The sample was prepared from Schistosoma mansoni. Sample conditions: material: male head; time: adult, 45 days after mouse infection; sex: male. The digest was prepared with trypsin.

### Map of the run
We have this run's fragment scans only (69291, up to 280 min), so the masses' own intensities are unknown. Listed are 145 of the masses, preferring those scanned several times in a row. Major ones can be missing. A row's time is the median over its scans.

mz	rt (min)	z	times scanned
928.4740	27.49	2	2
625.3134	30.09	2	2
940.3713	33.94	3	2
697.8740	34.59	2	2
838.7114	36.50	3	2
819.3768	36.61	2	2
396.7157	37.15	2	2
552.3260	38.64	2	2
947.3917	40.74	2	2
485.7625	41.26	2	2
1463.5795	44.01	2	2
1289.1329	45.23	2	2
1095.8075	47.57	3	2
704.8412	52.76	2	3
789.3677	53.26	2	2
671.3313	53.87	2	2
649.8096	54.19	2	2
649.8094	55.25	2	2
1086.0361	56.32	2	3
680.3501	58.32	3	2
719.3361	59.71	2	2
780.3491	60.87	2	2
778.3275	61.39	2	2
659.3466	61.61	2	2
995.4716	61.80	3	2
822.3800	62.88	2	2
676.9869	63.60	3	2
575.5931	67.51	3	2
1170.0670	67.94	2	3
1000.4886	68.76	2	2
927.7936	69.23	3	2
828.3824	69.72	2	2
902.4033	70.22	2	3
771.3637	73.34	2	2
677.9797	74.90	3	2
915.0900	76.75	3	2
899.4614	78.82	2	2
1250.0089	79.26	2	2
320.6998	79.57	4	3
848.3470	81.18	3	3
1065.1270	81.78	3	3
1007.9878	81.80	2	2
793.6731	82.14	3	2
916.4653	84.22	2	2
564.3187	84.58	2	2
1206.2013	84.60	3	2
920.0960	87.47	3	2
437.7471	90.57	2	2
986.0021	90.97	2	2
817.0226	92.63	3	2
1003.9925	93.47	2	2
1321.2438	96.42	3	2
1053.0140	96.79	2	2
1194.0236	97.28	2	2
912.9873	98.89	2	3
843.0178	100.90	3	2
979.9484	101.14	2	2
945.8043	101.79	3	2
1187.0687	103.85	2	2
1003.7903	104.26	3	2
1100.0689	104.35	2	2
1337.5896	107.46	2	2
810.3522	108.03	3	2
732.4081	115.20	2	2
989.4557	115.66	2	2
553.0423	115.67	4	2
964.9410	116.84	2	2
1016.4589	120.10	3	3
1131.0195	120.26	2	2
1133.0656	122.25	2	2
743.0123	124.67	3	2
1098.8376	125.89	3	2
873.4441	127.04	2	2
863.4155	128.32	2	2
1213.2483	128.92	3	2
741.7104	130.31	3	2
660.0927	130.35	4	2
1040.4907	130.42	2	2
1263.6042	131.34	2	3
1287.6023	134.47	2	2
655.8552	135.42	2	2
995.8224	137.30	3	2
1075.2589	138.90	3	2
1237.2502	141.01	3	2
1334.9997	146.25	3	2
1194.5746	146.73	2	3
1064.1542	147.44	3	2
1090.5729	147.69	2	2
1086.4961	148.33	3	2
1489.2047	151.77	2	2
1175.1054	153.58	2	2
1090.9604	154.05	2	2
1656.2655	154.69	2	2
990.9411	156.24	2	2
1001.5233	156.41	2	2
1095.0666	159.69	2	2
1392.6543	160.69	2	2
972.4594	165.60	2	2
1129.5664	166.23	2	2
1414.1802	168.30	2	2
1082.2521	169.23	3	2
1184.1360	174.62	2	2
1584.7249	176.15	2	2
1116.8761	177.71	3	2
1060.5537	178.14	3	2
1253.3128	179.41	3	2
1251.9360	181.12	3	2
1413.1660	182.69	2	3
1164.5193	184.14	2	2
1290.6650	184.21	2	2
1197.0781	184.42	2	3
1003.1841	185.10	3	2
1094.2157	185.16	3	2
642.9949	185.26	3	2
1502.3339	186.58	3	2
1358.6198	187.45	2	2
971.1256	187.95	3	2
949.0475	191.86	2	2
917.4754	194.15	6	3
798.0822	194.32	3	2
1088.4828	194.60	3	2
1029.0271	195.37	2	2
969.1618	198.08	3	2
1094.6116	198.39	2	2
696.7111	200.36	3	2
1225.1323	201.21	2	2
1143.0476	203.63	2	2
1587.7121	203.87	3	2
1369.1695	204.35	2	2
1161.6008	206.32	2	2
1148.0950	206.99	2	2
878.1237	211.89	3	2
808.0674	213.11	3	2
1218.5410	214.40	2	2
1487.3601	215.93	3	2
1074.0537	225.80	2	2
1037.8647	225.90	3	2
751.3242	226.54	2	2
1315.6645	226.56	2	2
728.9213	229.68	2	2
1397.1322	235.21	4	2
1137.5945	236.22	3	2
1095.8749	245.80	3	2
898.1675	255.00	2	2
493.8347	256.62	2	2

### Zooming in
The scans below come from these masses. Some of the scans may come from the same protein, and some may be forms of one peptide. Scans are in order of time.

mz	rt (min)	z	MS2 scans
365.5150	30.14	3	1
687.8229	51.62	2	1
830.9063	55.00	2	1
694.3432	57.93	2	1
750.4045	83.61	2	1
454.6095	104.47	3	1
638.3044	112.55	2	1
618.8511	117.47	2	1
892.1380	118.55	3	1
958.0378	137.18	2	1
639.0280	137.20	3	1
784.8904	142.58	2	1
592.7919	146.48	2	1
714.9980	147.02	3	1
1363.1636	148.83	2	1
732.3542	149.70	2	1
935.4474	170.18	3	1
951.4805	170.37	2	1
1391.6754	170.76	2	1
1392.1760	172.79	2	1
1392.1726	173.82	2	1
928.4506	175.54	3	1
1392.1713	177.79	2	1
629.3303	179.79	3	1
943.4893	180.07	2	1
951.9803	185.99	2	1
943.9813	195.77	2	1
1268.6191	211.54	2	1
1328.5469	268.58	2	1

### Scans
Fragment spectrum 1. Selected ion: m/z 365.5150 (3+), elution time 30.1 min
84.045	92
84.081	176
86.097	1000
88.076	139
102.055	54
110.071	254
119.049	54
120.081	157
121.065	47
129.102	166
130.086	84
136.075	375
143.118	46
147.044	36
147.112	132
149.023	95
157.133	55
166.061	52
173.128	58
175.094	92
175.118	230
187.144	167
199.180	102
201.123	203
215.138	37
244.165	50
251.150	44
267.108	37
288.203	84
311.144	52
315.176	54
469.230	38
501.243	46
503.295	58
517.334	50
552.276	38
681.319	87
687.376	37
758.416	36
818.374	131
First choice: YIHEEFTR (prob. 80%)
Source protein: Putative centaurin alpha (A0A3Q0KKI3), if the peptide is right
Peaks accounted for: 86.097 immonium L/I | 136.075 immonium Y | 110.071 immonium H | 175.118 y1 | 120.081 immonium F | 818.374 y6 | 84.045 immonium E-H2O | 681.319 y5 | 102.055 immonium E | 251.150 internal IH | 552.276 y4 | 267.108 internal HE

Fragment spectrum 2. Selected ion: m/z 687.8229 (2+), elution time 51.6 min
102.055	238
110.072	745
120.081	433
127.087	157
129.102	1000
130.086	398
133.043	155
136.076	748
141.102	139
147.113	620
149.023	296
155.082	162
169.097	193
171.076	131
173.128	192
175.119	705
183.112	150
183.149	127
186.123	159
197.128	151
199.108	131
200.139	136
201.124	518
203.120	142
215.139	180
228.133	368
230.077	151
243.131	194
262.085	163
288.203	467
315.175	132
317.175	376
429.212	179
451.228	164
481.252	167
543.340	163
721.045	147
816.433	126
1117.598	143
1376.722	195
First choice: INVYYNEAM[+15.9949]GGK (prob. 60%)
Source protein: a variant or close relative of Tubulin beta chain (A0A3Q0KDZ1), if the peptide is right
Peaks accounted for: 129.102 y1-H2O | 136.076 immonium Y | 147.113 y1 | 130.086 y1-NH3 | 228.133 b2 | 102.055 immonium E | 262.085 internal M[+15.9949]GG | 186.123 y2-H2O | 200.139 a2

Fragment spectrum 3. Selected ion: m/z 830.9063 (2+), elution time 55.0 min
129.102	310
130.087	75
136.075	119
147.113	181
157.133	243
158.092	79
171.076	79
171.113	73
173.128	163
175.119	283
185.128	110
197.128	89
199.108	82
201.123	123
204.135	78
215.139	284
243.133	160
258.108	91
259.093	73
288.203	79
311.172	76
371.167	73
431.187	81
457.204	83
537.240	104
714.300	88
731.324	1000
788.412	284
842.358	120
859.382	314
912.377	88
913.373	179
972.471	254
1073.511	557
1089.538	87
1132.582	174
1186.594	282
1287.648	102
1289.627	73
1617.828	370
First choice: STNATLTLQPNANC[+57.0215]R (prob. 99%)
Source protein: Cysteine and histidine-rich domain (Chord)-containing, zinc binding protein, putative (G4LYA2)
Peaks accounted for: 731.324 y6 | 1073.511 y9 | 859.382 y7 | 215.139 internal TL | 175.119 y1 | 1186.594 y10 | 972.471 y8 | 842.358 y7-NH3 | 1287.648 y11 | 197.128 internal TL-H2O | 714.300 y6-NH3 | 457.204 b5-H2O | 171.076 b2-H2O | 158.092 y1-NH3

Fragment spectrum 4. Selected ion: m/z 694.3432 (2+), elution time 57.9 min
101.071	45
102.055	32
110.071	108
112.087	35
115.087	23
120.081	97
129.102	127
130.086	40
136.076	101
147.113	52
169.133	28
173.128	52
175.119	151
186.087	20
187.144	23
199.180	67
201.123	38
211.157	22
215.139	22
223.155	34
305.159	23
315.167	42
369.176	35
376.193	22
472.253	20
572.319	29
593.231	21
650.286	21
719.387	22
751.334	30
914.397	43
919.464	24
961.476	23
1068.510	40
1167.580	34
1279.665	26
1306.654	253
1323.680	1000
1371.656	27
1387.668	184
First choice: RVSEQFTAM[+15.9949]FR (prob. 90%)
Source protein: Tubulin beta chain (A0A3Q0KDZ1)
Peaks accounted for: 175.119 y1 | 120.081 immonium F | 101.071 immonium Q | 1068.510 y9-CH4SO | 112.087 immonium R-NH3 | 1167.580 y10-CH4SO | 102.055 immonium E | 919.464 b8 | 305.159 y2-NH3 | 472.253 b4

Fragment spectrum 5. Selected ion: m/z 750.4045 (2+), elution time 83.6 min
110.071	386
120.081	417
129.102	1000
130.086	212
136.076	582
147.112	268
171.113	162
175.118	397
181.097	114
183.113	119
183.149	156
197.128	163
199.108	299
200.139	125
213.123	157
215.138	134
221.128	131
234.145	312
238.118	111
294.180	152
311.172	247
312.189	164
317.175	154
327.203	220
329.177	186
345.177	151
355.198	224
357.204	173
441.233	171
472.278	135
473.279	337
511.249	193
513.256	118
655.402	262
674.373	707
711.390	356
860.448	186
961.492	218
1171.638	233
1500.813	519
First choice: KAEPITWPTLESK (prob. 90%)
Source protein: Cysteine and histidine-rich domain (Chord)-containing, zinc binding protein, putative (G4LYA2)
Peaks accounted for: 129.102 y1-H2O | 674.373 y6 | 234.145 y2 | 147.112 y1 | 311.172 b3-H2O | 1171.638 y10 | 961.492 y8 | 130.086 y1-NH3 | 329.177 b3 | 860.448 y7 | 441.233 internal EPIT | 312.189 internal PIT | 294.180 internal PIT-H2O | 345.177 y3-H2O | 200.139 b2 | 183.113 b2-NH3

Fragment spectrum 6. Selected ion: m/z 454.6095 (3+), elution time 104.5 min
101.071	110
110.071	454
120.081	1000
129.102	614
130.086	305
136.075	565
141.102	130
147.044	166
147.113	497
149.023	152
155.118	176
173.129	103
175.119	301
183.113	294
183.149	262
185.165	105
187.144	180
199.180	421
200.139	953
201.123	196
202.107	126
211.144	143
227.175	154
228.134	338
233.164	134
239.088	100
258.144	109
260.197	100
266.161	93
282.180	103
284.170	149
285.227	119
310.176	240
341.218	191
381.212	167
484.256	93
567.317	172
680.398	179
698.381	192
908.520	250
First choice: IINIPLTLAEHK (prob. 99%)
Source protein: Putative centaurin alpha (A0A3Q0KKI3)
Peaks accounted for: 129.102 y1-H2O | 147.113 y1 | 110.071 immonium H | 199.180 a2 | 130.086 y1-NH3 | 908.520 y8 | 698.381 y6 | 341.218 b3 | 227.175 b2 | 284.170 y2 | 266.161 y2-H2O | 484.256 y4

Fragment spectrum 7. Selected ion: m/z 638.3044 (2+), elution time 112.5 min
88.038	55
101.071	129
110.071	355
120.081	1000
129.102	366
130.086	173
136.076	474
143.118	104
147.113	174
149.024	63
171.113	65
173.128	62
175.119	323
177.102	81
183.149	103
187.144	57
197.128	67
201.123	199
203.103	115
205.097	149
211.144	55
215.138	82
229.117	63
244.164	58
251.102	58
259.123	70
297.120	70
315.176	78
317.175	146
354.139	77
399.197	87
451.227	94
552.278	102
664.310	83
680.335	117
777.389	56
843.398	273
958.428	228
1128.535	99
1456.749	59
First choice: FGLDYQTFER (prob. 99%)
Source protein: Cysteine and histidine-rich domain (Chord)-containing, zinc binding protein, putative (G4LYA2)
Peaks accounted for: 120.081 immonium F | 136.076 immonium Y | 175.119 y1 | 843.398 y6 | 958.428 y7 | 201.123 internal LD-CO | 205.097 b2 | 101.071 immonium Q | 680.335 y5 | 143.118 internal GL-CO | 552.278 y4 | 1128.535 y9 | 451.227 y3 | 177.102 a2 | 171.113 internal GL | 229.117 internal LD | 88.038 immonium D

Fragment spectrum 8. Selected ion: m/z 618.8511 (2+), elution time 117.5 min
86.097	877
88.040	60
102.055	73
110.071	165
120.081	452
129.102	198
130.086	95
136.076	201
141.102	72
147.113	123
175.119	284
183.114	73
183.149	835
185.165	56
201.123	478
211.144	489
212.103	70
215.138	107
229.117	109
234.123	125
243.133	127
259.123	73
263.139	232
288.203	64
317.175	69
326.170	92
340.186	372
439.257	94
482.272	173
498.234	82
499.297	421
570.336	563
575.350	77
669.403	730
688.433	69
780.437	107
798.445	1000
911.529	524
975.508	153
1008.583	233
First choice: DLPLEVAPNLR (prob. 99%)
Source protein: Cysteine and histidine-rich domain (Chord)-containing, zinc binding protein, putative (G4LYA2)
Peaks accounted for: 798.445 y7 | 86.097 immonium L/I | 183.149 internal LP-CO | 669.403 y6 | 570.336 y5 | 911.529 y8 | 211.144 internal LP | 201.123 a2 | 499.297 y4 | 340.186 internal PLE | 175.119 y1 | 1008.583 y9 | 482.272 y4-NH3 | 243.133 internal LE | 229.117 b2 | 215.138 internal LE-CO | 780.437 y7-H2O | 439.257 b4 | 326.170 b3 | 102.055 immonium E | 212.103 internal PN | 288.203 y2 | 88.040 a1

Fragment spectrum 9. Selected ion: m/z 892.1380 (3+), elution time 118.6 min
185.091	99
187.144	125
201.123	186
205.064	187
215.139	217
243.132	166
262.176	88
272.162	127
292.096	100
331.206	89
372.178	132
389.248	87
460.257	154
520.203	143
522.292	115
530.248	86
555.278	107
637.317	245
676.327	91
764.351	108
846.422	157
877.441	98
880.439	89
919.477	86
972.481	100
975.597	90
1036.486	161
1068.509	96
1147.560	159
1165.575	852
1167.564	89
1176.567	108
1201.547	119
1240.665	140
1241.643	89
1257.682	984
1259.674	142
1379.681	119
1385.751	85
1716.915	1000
First choice: SALEELSLDPSFKPLQNSTVENKK (prob. 90%)
Source protein: Cysteine and histidine-rich domain (Chord)-containing, zinc binding protein, putative (G4LYA2)
Peaks accounted for: 1716.915 y15 | 1257.682 y11 | 1240.665 y11-NH3 | 272.162 b3 | 389.248 y3 | 919.477 y8 | 530.248 b5 | 1385.751 y12

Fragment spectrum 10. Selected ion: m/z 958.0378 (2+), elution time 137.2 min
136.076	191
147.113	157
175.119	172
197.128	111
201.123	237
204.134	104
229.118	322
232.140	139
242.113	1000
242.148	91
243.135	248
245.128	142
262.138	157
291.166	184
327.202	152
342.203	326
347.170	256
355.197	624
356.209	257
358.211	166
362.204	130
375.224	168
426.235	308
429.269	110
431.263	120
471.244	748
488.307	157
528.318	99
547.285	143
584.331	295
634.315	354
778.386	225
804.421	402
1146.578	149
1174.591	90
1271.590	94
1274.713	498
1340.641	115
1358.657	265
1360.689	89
First choice: [+42.0106]-AQIASKPFLIGISGGAASGK (prob. 99%)
Source protein: uridine/cytidine kinase (G4LVP0)
Peaks accounted for: 242.113 b2 | 355.197 b3 | 1274.713 y14 | 804.421 y10 | 634.315 y8 | 426.235 b4 | 201.123 internal IS | 291.166 y3 | 358.211 internal PFL | 147.113 y1 | 327.202 a3 | 547.285 y7 | 245.128 internal PF | 362.204 y4 | 431.263 internal FLIG | 204.134 y2 | 528.318 internal PFLIG | 242.148 internal QI

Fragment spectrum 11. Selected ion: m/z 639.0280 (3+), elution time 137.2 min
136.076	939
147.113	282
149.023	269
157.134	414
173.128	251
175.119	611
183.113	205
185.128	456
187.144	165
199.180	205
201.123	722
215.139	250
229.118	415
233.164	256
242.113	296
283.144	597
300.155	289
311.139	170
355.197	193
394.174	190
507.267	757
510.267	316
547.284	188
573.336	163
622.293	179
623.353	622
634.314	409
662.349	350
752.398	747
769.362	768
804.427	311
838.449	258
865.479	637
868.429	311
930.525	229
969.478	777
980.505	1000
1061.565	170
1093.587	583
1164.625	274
The same neutral mass as scan 10, at another charge and at about the same time. Recurring here: that scan's b2, b3, y1, y7, y8 and y10.
First choice: [+42.0106]-AQIASKPFLIGISGGAASGK (prob. 90%)
Source protein: uridine/cytidine kinase (G4LVP0)
Peaks accounted for: 623.353 b6-H2O | 634.314 y8 | 804.427 y10 | 242.113 b2 | 147.113 y1 | 355.197 b3 | 547.284 y7

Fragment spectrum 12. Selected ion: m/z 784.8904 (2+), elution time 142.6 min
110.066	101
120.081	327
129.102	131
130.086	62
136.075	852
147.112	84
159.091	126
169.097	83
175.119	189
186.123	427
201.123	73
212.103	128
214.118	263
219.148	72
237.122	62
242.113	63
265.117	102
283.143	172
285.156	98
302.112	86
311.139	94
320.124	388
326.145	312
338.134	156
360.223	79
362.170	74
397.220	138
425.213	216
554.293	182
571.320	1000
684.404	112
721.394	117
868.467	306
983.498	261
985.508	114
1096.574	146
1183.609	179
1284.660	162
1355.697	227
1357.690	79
First choice: SSYFVDWIPNNVK (prob. 99%)
Source protein: Tubulin beta chain (A0A3Q0KDZ1)
Peaks accounted for: 571.320 y5 | 136.075 immonium Y | 186.123 internal NV-CO | 320.124 b3-H2O | 120.081 immonium F | 326.145 internal PNN | 214.118 internal NV | 425.213 internal PNNV | 554.293 y5-NH3 | 283.143 internal YF-CO | 338.134 b3 | 397.220 internal WIP | 129.102 y1-H2O | 212.103 internal PN | 159.091 immonium W | 985.508 y8 | 684.404 y6 | 311.139 internal YF | 302.112 internal DW | 147.112 y1 | 360.223 y3 | 362.170 internal FVD | 130.086 y1-NH3

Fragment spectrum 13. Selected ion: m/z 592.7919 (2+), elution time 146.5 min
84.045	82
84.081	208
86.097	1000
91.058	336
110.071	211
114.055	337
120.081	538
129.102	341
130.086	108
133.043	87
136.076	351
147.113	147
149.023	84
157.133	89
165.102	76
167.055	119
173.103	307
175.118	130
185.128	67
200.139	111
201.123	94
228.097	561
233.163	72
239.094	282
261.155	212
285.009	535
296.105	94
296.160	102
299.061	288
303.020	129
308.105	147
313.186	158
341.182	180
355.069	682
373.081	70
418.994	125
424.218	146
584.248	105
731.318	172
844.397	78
First choice: [+42.0106]-ANLLFC[+57.0215]YNK (prob. 99%)
Source protein: Cysteine and histidine-rich domain (Chord)-containing, zinc binding protein, putative (G4LYA2)
Peaks accounted for: 86.097 immonium L/I | 228.097 b2 | 120.081 immonium F | 136.076 immonium Y | 129.102 y1-H2O | 114.055 b1 | 261.155 y2 | 84.081 immonium K-NH3 | 341.182 b3 | 731.318 y5 | 313.186 a3 | 147.113 y1 | 308.105 internal FC[+57.0215] | 424.218 y3 | 130.086 y1-NH3 | 584.248 y4 | 133.043 immonium C(cam) | 844.397 y6

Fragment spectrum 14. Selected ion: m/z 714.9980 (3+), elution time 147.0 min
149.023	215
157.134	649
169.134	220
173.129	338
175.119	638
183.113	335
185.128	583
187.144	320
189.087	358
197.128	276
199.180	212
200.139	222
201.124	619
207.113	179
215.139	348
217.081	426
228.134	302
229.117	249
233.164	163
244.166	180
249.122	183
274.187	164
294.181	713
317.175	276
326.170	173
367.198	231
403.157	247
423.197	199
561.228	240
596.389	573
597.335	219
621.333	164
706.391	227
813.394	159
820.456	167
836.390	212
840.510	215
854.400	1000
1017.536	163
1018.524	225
First choice: LALNSEFDFDHPNSFDFK (prob. 60%)
Source protein: uridine/cytidine kinase (G4LVP0), if the peptide is right
Peaks accounted for: 854.400 y7 | 294.181 y2 | 157.134 a2 | 185.128 b2 | 561.228 internal PNSFD | 836.390 y7-H2O

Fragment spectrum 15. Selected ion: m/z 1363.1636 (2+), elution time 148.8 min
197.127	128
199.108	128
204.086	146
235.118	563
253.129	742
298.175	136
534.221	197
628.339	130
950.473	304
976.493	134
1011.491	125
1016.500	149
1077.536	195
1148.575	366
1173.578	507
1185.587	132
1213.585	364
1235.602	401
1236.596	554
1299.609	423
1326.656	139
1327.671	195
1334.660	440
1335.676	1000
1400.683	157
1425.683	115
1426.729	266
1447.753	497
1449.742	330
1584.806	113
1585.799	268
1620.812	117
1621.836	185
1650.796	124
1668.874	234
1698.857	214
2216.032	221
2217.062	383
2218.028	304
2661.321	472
First choice: none found

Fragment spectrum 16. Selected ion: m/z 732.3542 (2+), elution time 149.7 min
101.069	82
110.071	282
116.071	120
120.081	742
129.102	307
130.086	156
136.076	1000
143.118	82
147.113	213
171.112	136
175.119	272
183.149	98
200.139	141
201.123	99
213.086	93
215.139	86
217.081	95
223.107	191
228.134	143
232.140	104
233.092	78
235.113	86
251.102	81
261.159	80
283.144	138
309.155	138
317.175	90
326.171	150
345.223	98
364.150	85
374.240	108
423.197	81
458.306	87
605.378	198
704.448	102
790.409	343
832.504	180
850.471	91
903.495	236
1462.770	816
First choice: YSTDFSEFLNIK (prob. 90%)
Source protein: Cysteine and histidine-rich domain (Chord)-containing, zinc binding protein, putative (G4LYA2)
Peaks accounted for: 136.076 immonium Y | 120.081 immonium F | 129.102 y1-H2O | 147.113 y1 | 223.107 a2 | 130.086 y1-NH3 | 374.240 y3 | 850.471 y7 | 364.150 internal TDF | 251.102 b2 | 233.092 b2-H2O

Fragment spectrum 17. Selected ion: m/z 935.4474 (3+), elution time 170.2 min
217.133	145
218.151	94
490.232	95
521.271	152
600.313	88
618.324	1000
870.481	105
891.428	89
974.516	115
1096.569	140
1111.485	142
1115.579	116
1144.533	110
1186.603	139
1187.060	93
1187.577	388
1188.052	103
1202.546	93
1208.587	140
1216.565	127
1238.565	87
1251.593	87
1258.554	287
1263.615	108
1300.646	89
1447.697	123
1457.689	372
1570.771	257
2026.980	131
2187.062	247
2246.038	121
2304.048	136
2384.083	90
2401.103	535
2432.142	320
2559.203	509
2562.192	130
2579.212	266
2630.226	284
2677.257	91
First choice: no confident match

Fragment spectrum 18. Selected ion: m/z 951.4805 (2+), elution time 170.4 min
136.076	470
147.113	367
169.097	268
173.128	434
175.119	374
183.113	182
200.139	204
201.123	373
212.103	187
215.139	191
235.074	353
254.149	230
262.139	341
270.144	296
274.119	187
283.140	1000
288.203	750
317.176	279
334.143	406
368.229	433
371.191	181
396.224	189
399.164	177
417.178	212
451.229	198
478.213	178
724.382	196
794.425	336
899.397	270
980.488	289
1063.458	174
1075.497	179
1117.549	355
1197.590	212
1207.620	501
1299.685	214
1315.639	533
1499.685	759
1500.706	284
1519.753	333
First choice: M[+15.9949]SVTFIGNSTAIQELFK (prob. 90%)
Source protein: Tubulin beta chain (A0A3Q0KDZ1)
Peaks accounted for: 1207.620 y11 | 334.143 b3 | 147.113 y1 | 235.074 b2 | 270.144 b3-CH4SO | 417.178 b4-H2O | 371.191 b4-CH4SO

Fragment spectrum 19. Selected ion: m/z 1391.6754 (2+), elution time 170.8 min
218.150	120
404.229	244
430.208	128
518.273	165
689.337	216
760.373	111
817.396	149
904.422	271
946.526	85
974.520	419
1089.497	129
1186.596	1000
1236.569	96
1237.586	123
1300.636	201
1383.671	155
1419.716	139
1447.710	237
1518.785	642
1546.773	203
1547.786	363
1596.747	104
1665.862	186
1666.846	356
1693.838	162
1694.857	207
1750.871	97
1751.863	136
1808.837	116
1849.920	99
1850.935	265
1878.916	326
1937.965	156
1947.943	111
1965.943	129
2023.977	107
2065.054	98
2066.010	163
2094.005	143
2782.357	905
First choice: AGPFGQLFRPDNFVFGQSGAGNNWAK (prob. 99%)
Source protein: Tubulin beta chain (A0A3Q0KDZ1)
Peaks accounted for: 1186.596 b11 | 2782.357 parent | 1518.785 a14 | 974.520 b9 | 1547.786 b14 isotope | 1878.916 b17 | 904.422 y9 | 1850.935 a17 | 404.229 y3 | 1447.710 b13 | 689.337 y6 | 1546.773 b14 | 1300.636 b12 | 518.273 y4 | 2066.010 a20 | 1693.838 b15 | 1937.965 a18 | 817.396 y8 | 2094.005 b20 | 1419.716 a13 | 1751.863 b16 isotope | 1965.943 b18 | 1089.497 y11 | 430.208 b5 | 218.150 y2 | 1808.837 y17 | 1947.943 b18-H2O | 760.373 y7 | 1596.747 y15 | 1750.871 b16 | 1236.569 y12 | 946.526 a9

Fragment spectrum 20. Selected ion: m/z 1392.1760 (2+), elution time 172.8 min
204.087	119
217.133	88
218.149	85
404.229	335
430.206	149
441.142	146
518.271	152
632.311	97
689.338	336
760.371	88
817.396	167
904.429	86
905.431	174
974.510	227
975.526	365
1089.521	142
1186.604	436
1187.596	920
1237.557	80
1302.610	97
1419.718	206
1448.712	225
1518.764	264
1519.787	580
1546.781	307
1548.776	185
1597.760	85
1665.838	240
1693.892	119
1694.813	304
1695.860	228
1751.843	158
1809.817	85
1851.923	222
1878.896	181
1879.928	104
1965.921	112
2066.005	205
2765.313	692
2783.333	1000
First choice: unassigned

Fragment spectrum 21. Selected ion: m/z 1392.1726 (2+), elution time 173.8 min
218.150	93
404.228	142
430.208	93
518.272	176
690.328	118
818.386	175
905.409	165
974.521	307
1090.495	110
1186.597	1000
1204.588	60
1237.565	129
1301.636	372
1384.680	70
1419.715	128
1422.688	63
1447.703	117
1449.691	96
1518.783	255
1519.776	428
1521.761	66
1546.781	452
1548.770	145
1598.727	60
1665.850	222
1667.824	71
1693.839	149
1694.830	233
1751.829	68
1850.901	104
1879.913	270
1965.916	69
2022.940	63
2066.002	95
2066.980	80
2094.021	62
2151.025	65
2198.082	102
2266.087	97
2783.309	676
Compared with scan 19, the neutral mass is about 0.99 Da heavier. Recurring here: that scan's b11, b13, b14, b15, b20, y2, y3 and y4. Shifted by that mass: that scan's y6 to 690.328, y8 to 818.386, y9 to 905.409, y11 to 1090.495, y12 to 1237.565.
First choice: AGPFGQLFRPDNFVFGQSGAGN[+0.9840]NWAK (prob. 98%)
Source protein: Tubulin beta chain (A0A3Q0KDZ1)
Peaks accounted for: 1186.597 b11 | 1546.781 b14 | 1519.776 a14 isotope | 974.521 b9 | 1518.783 a14 | 1694.830 b15 isotope | 1665.850 a15 | 518.272 y4 | 818.386 y8 | 905.409 y9 | 1693.839 b15 | 404.228 y3 | 1237.565 y12 | 1419.715 a13 | 690.328 y6 | 1447.703 b13 | 1090.495 y11 | 2266.087 b22 | 430.208 b5 | 218.150 y2 | 1965.916 y18 | 2151.025 b21 | 2094.021 b20

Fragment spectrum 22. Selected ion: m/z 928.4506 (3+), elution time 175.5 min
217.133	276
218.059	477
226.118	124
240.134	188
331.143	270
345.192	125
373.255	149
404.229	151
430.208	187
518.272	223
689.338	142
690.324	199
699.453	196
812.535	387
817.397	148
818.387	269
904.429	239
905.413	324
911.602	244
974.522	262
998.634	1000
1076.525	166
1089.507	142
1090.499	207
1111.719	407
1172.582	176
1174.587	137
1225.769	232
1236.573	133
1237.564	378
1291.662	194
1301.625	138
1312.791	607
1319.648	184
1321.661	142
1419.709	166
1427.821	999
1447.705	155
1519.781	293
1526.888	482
Same neutral mass as scan 21, in a different charge state, but 2 min later. A modification may sit on another residue here, which would move the fragments between the two sites. The peaks in common include that scan's b5, b9, y3 and y4.
First choice: AGPFGQLFRPDN[+0.9840]FVFGQSGAGNNWAK (prob. 65%); else AGPFGQLFRPDNFVFGQ[+0.9840]SGAGNNWAK (prob. 10%); else AGPFGQLFRPDNFVFGQSGAGNNWAK at M+1 (prob. 5%)
Source protein: Tubulin beta chain (A0A3Q0KDZ1), if the peptide is right
Peaks accounted for under the best match: 905.413 y17++ | 974.522 b9 | 904.429 y9 | 518.272 y4 | 430.208 b5 | 1076.525 b21++ | 404.229 y3 | 817.397 y8 | 689.338 y6 | 1089.507 y11 | 1301.625 b12 | 1236.573 y12 | 226.118 b3

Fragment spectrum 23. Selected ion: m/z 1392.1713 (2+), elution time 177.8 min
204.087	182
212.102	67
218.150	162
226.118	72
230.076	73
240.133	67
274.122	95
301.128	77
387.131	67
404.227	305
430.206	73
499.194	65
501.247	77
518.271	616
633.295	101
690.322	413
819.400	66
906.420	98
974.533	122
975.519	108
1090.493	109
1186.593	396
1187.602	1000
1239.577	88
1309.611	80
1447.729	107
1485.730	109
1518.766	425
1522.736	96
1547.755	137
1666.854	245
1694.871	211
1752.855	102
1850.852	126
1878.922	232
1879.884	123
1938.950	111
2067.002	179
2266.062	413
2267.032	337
Same precursor as scan 21, but 4 min later. Recurring here: scan 21's b11, b13, b22, y2, y3, y4, y6 and y11.
First choice: AGPFGQLFRPDNFVFGQSGAGN[+0.9840]NWAK (prob. 90%)
Source protein: Tubulin beta chain (A0A3Q0KDZ1)
Peaks accounted for: 518.271 y4 | 690.322 y6 | 2266.062 b22 | 1186.593 b11 | 404.227 y3 | 1878.922 b17 | 218.150 y2 | 974.533 b9 | 1090.493 y11 | 1447.729 b13 | 633.295 y5 | 501.247 y4-NH3 | 301.128 internal NW | 430.206 b5 | 230.076 internal DN | 226.118 b3

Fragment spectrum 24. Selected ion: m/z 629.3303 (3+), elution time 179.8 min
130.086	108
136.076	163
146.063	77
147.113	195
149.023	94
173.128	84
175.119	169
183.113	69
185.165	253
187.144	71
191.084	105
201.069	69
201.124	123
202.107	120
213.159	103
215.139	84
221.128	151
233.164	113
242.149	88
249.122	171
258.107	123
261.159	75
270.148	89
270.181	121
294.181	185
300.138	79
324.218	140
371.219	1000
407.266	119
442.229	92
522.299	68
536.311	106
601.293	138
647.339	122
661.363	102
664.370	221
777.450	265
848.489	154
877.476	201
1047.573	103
First choice: MSVTFIGNSTAIQELFK (prob. 90%)
Source protein: Tubulin beta chain (A0A3Q0KDZ1)
Peaks accounted for: 777.450 y6 | 664.370 y5 | 147.113 y1 | 294.181 y2 | 848.489 y7 | 647.339 y5-NH3 | 407.266 y3 | 130.086 y1-NH3 | 536.311 y4 | 191.084 a2 | 442.229 internal AIQE | 300.138 b3-H2O | 201.069 b2-H2O

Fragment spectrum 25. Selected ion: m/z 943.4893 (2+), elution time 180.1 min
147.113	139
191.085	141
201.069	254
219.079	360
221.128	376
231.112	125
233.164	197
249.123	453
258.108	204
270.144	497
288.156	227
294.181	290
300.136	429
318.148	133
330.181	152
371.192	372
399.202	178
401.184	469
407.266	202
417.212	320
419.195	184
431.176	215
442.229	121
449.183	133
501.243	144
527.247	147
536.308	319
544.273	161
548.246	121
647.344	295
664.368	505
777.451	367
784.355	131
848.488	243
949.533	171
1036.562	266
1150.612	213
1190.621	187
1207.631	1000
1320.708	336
Same neutral mass as scan 24, at another charge and at about the same time. The peaks in common include that scan's y1, y2, y3, y4, y5, y6 and y7.
First choice: MSVTFIGNSTAIQELFK (prob. 99%)
Source protein: Tubulin beta chain (A0A3Q0KDZ1)
Peaks accounted for: 1207.631 y11 | 664.368 y5 | 270.144 internal SVT-H2O | 401.184 b4-H2O | 249.123 internal TF | 300.136 b3-H2O | 221.128 internal TF-CO | 371.192 internal IQE | 777.451 y6 | 219.079 b2 | 1320.708 y12 | 536.308 y4 | 647.344 y5-NH3 | 294.181 y2 | 1036.562 y9 | 201.069 b2-H2O | 848.488 y7 | 288.156 internal SVT | 1150.612 y10 | 258.108 internal QE | 407.266 y3 | 419.195 b4 | 949.533 y8 | 191.085 a2 | 147.113 y1 | 318.148 b3 | 231.112 internal TF-H2O | 442.229 internal AIQE

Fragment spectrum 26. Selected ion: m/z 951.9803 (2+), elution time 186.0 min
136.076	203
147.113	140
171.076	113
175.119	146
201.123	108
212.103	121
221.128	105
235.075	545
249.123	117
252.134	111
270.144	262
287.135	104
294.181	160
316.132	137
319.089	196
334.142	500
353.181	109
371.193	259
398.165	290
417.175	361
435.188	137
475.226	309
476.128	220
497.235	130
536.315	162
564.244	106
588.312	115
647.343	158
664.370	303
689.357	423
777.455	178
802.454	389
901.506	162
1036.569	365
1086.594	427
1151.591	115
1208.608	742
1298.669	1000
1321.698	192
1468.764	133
Against scan 18, this peptide measures about 1.00 Da heavier. The peaks in common include scan 18's b2, b3 and y1. Moved by the same mass: that scan's y11 to 1208.608.
First choice: M[+15.9949]SVTFIGN[+0.9840]STAIQELFK (prob. 99%)
Source protein: Tubulin beta chain (A0A3Q0KDZ1)
Peaks accounted for: 1208.608 y11 | 235.075 b2 | 334.142 b3 | 1036.569 y9 | 417.175 b4-H2O | 664.370 y5 | 270.144 b3-CH4SO | 371.193 b4-CH4SO | 1321.698 y12 | 777.455 y6 | 294.181 y2 | 647.343 y5-NH3 | 147.113 y1 | 435.188 b4 | 316.132 b3-H2O | 1468.764 y13 | 249.123 internal TF | 1151.591 y10 | 171.076 b2-CH4SO | 201.123 internal VT | 564.244 b5-H2O | 221.128 internal TF-CO

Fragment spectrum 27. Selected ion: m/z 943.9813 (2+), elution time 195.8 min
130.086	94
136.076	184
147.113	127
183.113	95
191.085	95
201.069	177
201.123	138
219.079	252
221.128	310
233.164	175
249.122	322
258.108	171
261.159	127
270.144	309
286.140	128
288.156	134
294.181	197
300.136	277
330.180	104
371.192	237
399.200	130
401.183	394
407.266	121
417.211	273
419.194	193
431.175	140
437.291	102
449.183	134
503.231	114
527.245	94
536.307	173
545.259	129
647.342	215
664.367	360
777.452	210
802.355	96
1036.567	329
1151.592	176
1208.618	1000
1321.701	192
Relative to scan 24, the neutral mass is about 0.98 Da heavier. Recurring here: that scan's y1, y2, y3, y4, y5 and y6.
First choice: MSVTFIGN[+0.9840]STAIQELFK (prob. 99%)
Source protein: Tubulin beta chain (A0A3Q0KDZ1)
Peaks accounted for: 1208.618 y11 | 401.183 b4-H2O | 664.367 y5 | 1036.567 y9 | 249.122 internal TF | 221.128 internal TF-CO | 270.144 internal SVT-H2O | 300.136 b3-H2O | 219.079 b2 | 371.192 internal IQE | 647.342 y5-NH3 | 777.452 y6 | 294.181 y2 | 419.194 b4 | 1321.701 y12 | 201.069 b2-H2O | 1151.592 y10 | 233.164 internal FI-CO | 536.307 y4 | 258.108 internal QE | 201.123 internal VT | 288.156 internal SVT | 286.140 internal IGN[+0.9840] | 261.159 internal FI | 147.113 y1 | 407.266 y3 | 183.113 internal VT-H2O | 191.085 a2 | 130.086 y1-NH3

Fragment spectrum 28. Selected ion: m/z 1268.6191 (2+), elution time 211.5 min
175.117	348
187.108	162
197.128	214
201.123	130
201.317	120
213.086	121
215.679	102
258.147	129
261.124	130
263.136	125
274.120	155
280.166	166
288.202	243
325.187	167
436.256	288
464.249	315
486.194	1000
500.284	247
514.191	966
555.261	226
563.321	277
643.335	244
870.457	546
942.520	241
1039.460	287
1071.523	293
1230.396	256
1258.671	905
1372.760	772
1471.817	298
First choice: no reliable match

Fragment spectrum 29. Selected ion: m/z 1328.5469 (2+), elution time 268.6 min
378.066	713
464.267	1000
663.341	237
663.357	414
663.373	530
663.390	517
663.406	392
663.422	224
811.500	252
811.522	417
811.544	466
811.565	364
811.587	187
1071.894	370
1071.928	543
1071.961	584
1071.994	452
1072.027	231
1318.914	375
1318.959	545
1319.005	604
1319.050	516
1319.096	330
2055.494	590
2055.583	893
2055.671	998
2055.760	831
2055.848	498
First choice: no confident match

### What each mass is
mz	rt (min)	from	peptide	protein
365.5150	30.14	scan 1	YIHEEFTR (uncertain)	Putative centaurin alpha (A0A3Q0KKI3), if the peptide is right
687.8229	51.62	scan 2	INVYYNEAM[+15.9949]GGK (uncertain)	a variant or close relative of Tubulin beta chain (A0A3Q0KDZ1), if the peptide is right
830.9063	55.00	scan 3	STNATLTLQPNANC[+57.0215]R	Cysteine and histidine-rich domain (Chord)-containing, zinc binding protein, putative (G4LYA2)
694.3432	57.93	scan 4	RVSEQFTAM[+15.9949]FR	Tubulin beta chain (A0A3Q0KDZ1)
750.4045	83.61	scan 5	KAEPITWPTLESK	Cysteine and histidine-rich domain (Chord)-containing, zinc binding protein, putative (G4LYA2)
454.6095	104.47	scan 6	IINIPLTLAEHK	Putative centaurin alpha (A0A3Q0KKI3)
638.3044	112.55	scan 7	FGLDYQTFER	Cysteine and histidine-rich domain (Chord)-containing, zinc binding protein, putative (G4LYA2)
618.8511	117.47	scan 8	DLPLEVAPNLR	Cysteine and histidine-rich domain (Chord)-containing, zinc binding protein, putative (G4LYA2)
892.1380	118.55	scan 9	SALEELSLDPSFKPLQNSTVENKK	Cysteine and histidine-rich domain (Chord)-containing, zinc binding protein, putative (G4LYA2)
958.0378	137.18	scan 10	[+42.0106]-AQIASKPFLIGISGGAASGK	uridine/cytidine kinase (G4LVP0)
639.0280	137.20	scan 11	[+42.0106]-AQIASKPFLIGISGGAASGK	uridine/cytidine kinase (G4LVP0)
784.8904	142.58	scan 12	SSYFVDWIPNNVK	Tubulin beta chain (A0A3Q0KDZ1)
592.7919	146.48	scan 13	[+42.0106]-ANLLFC[+57.0215]YNK	Cysteine and histidine-rich domain (Chord)-containing, zinc binding protein, putative (G4LYA2)
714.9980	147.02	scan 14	LALNSEFDFDHPNSFDFK (uncertain)	uridine/cytidine kinase (G4LVP0), if the peptide is right
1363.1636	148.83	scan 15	unassigned	-
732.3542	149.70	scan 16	YSTDFSEFLNIK	Cysteine and histidine-rich domain (Chord)-containing, zinc binding protein, putative (G4LYA2)
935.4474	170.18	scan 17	unassigned	-
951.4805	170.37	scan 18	M[+15.9949]SVTFIGNSTAIQELFK	Tubulin beta chain (A0A3Q0KDZ1)
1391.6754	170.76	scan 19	AGPFGQLFRPDNFVFGQSGAGNNWAK	Tubulin beta chain (A0A3Q0KDZ1)
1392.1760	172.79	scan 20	unassigned	-
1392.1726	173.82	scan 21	AGPFGQLFRPDNFVFGQSGAGN[+0.9840]NWAK	Tubulin beta chain (A0A3Q0KDZ1)
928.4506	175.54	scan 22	AGPFGQLFRPDN[+0.9840]FVFGQSGAGNNWAK (uncertain)	Tubulin beta chain (A0A3Q0KDZ1), if the peptide is right
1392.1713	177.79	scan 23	AGPFGQLFRPDNFVFGQSGAGN[+0.9840]NWAK	Tubulin beta chain (A0A3Q0KDZ1)
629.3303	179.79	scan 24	MSVTFIGNSTAIQELFK	Tubulin beta chain (A0A3Q0KDZ1)
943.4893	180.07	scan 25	MSVTFIGNSTAIQELFK	Tubulin beta chain (A0A3Q0KDZ1)
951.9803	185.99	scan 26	M[+15.9949]SVTFIGN[+0.9840]STAIQELFK	Tubulin beta chain (A0A3Q0KDZ1)
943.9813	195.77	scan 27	MSVTFIGN[+0.9840]STAIQELFK	Tubulin beta chain (A0A3Q0KDZ1)
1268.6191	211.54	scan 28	unassigned	-
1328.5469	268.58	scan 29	unassigned	-

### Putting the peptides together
- Scans 3, 5, 7, 8, 9, 13 and 16: 7 peptides of Cysteine and histidine-rich domain (Chord)-containing, zinc binding protein, putative (G4LYA2). These scans cover residues 2-10, 48-59, 111-145, 222-236, 275-284 and 312-324 of its 343 residues.
- Scans 4, 12, 18, 19, 21, 23, 24, 25, 26 and 27: 4 peptides of Tubulin beta chain (A0A3Q0KDZ1). These scans cover residues 78-103, 338-350 and 363-390 of its 443 residues. Scans 2 and 22 may belong here too.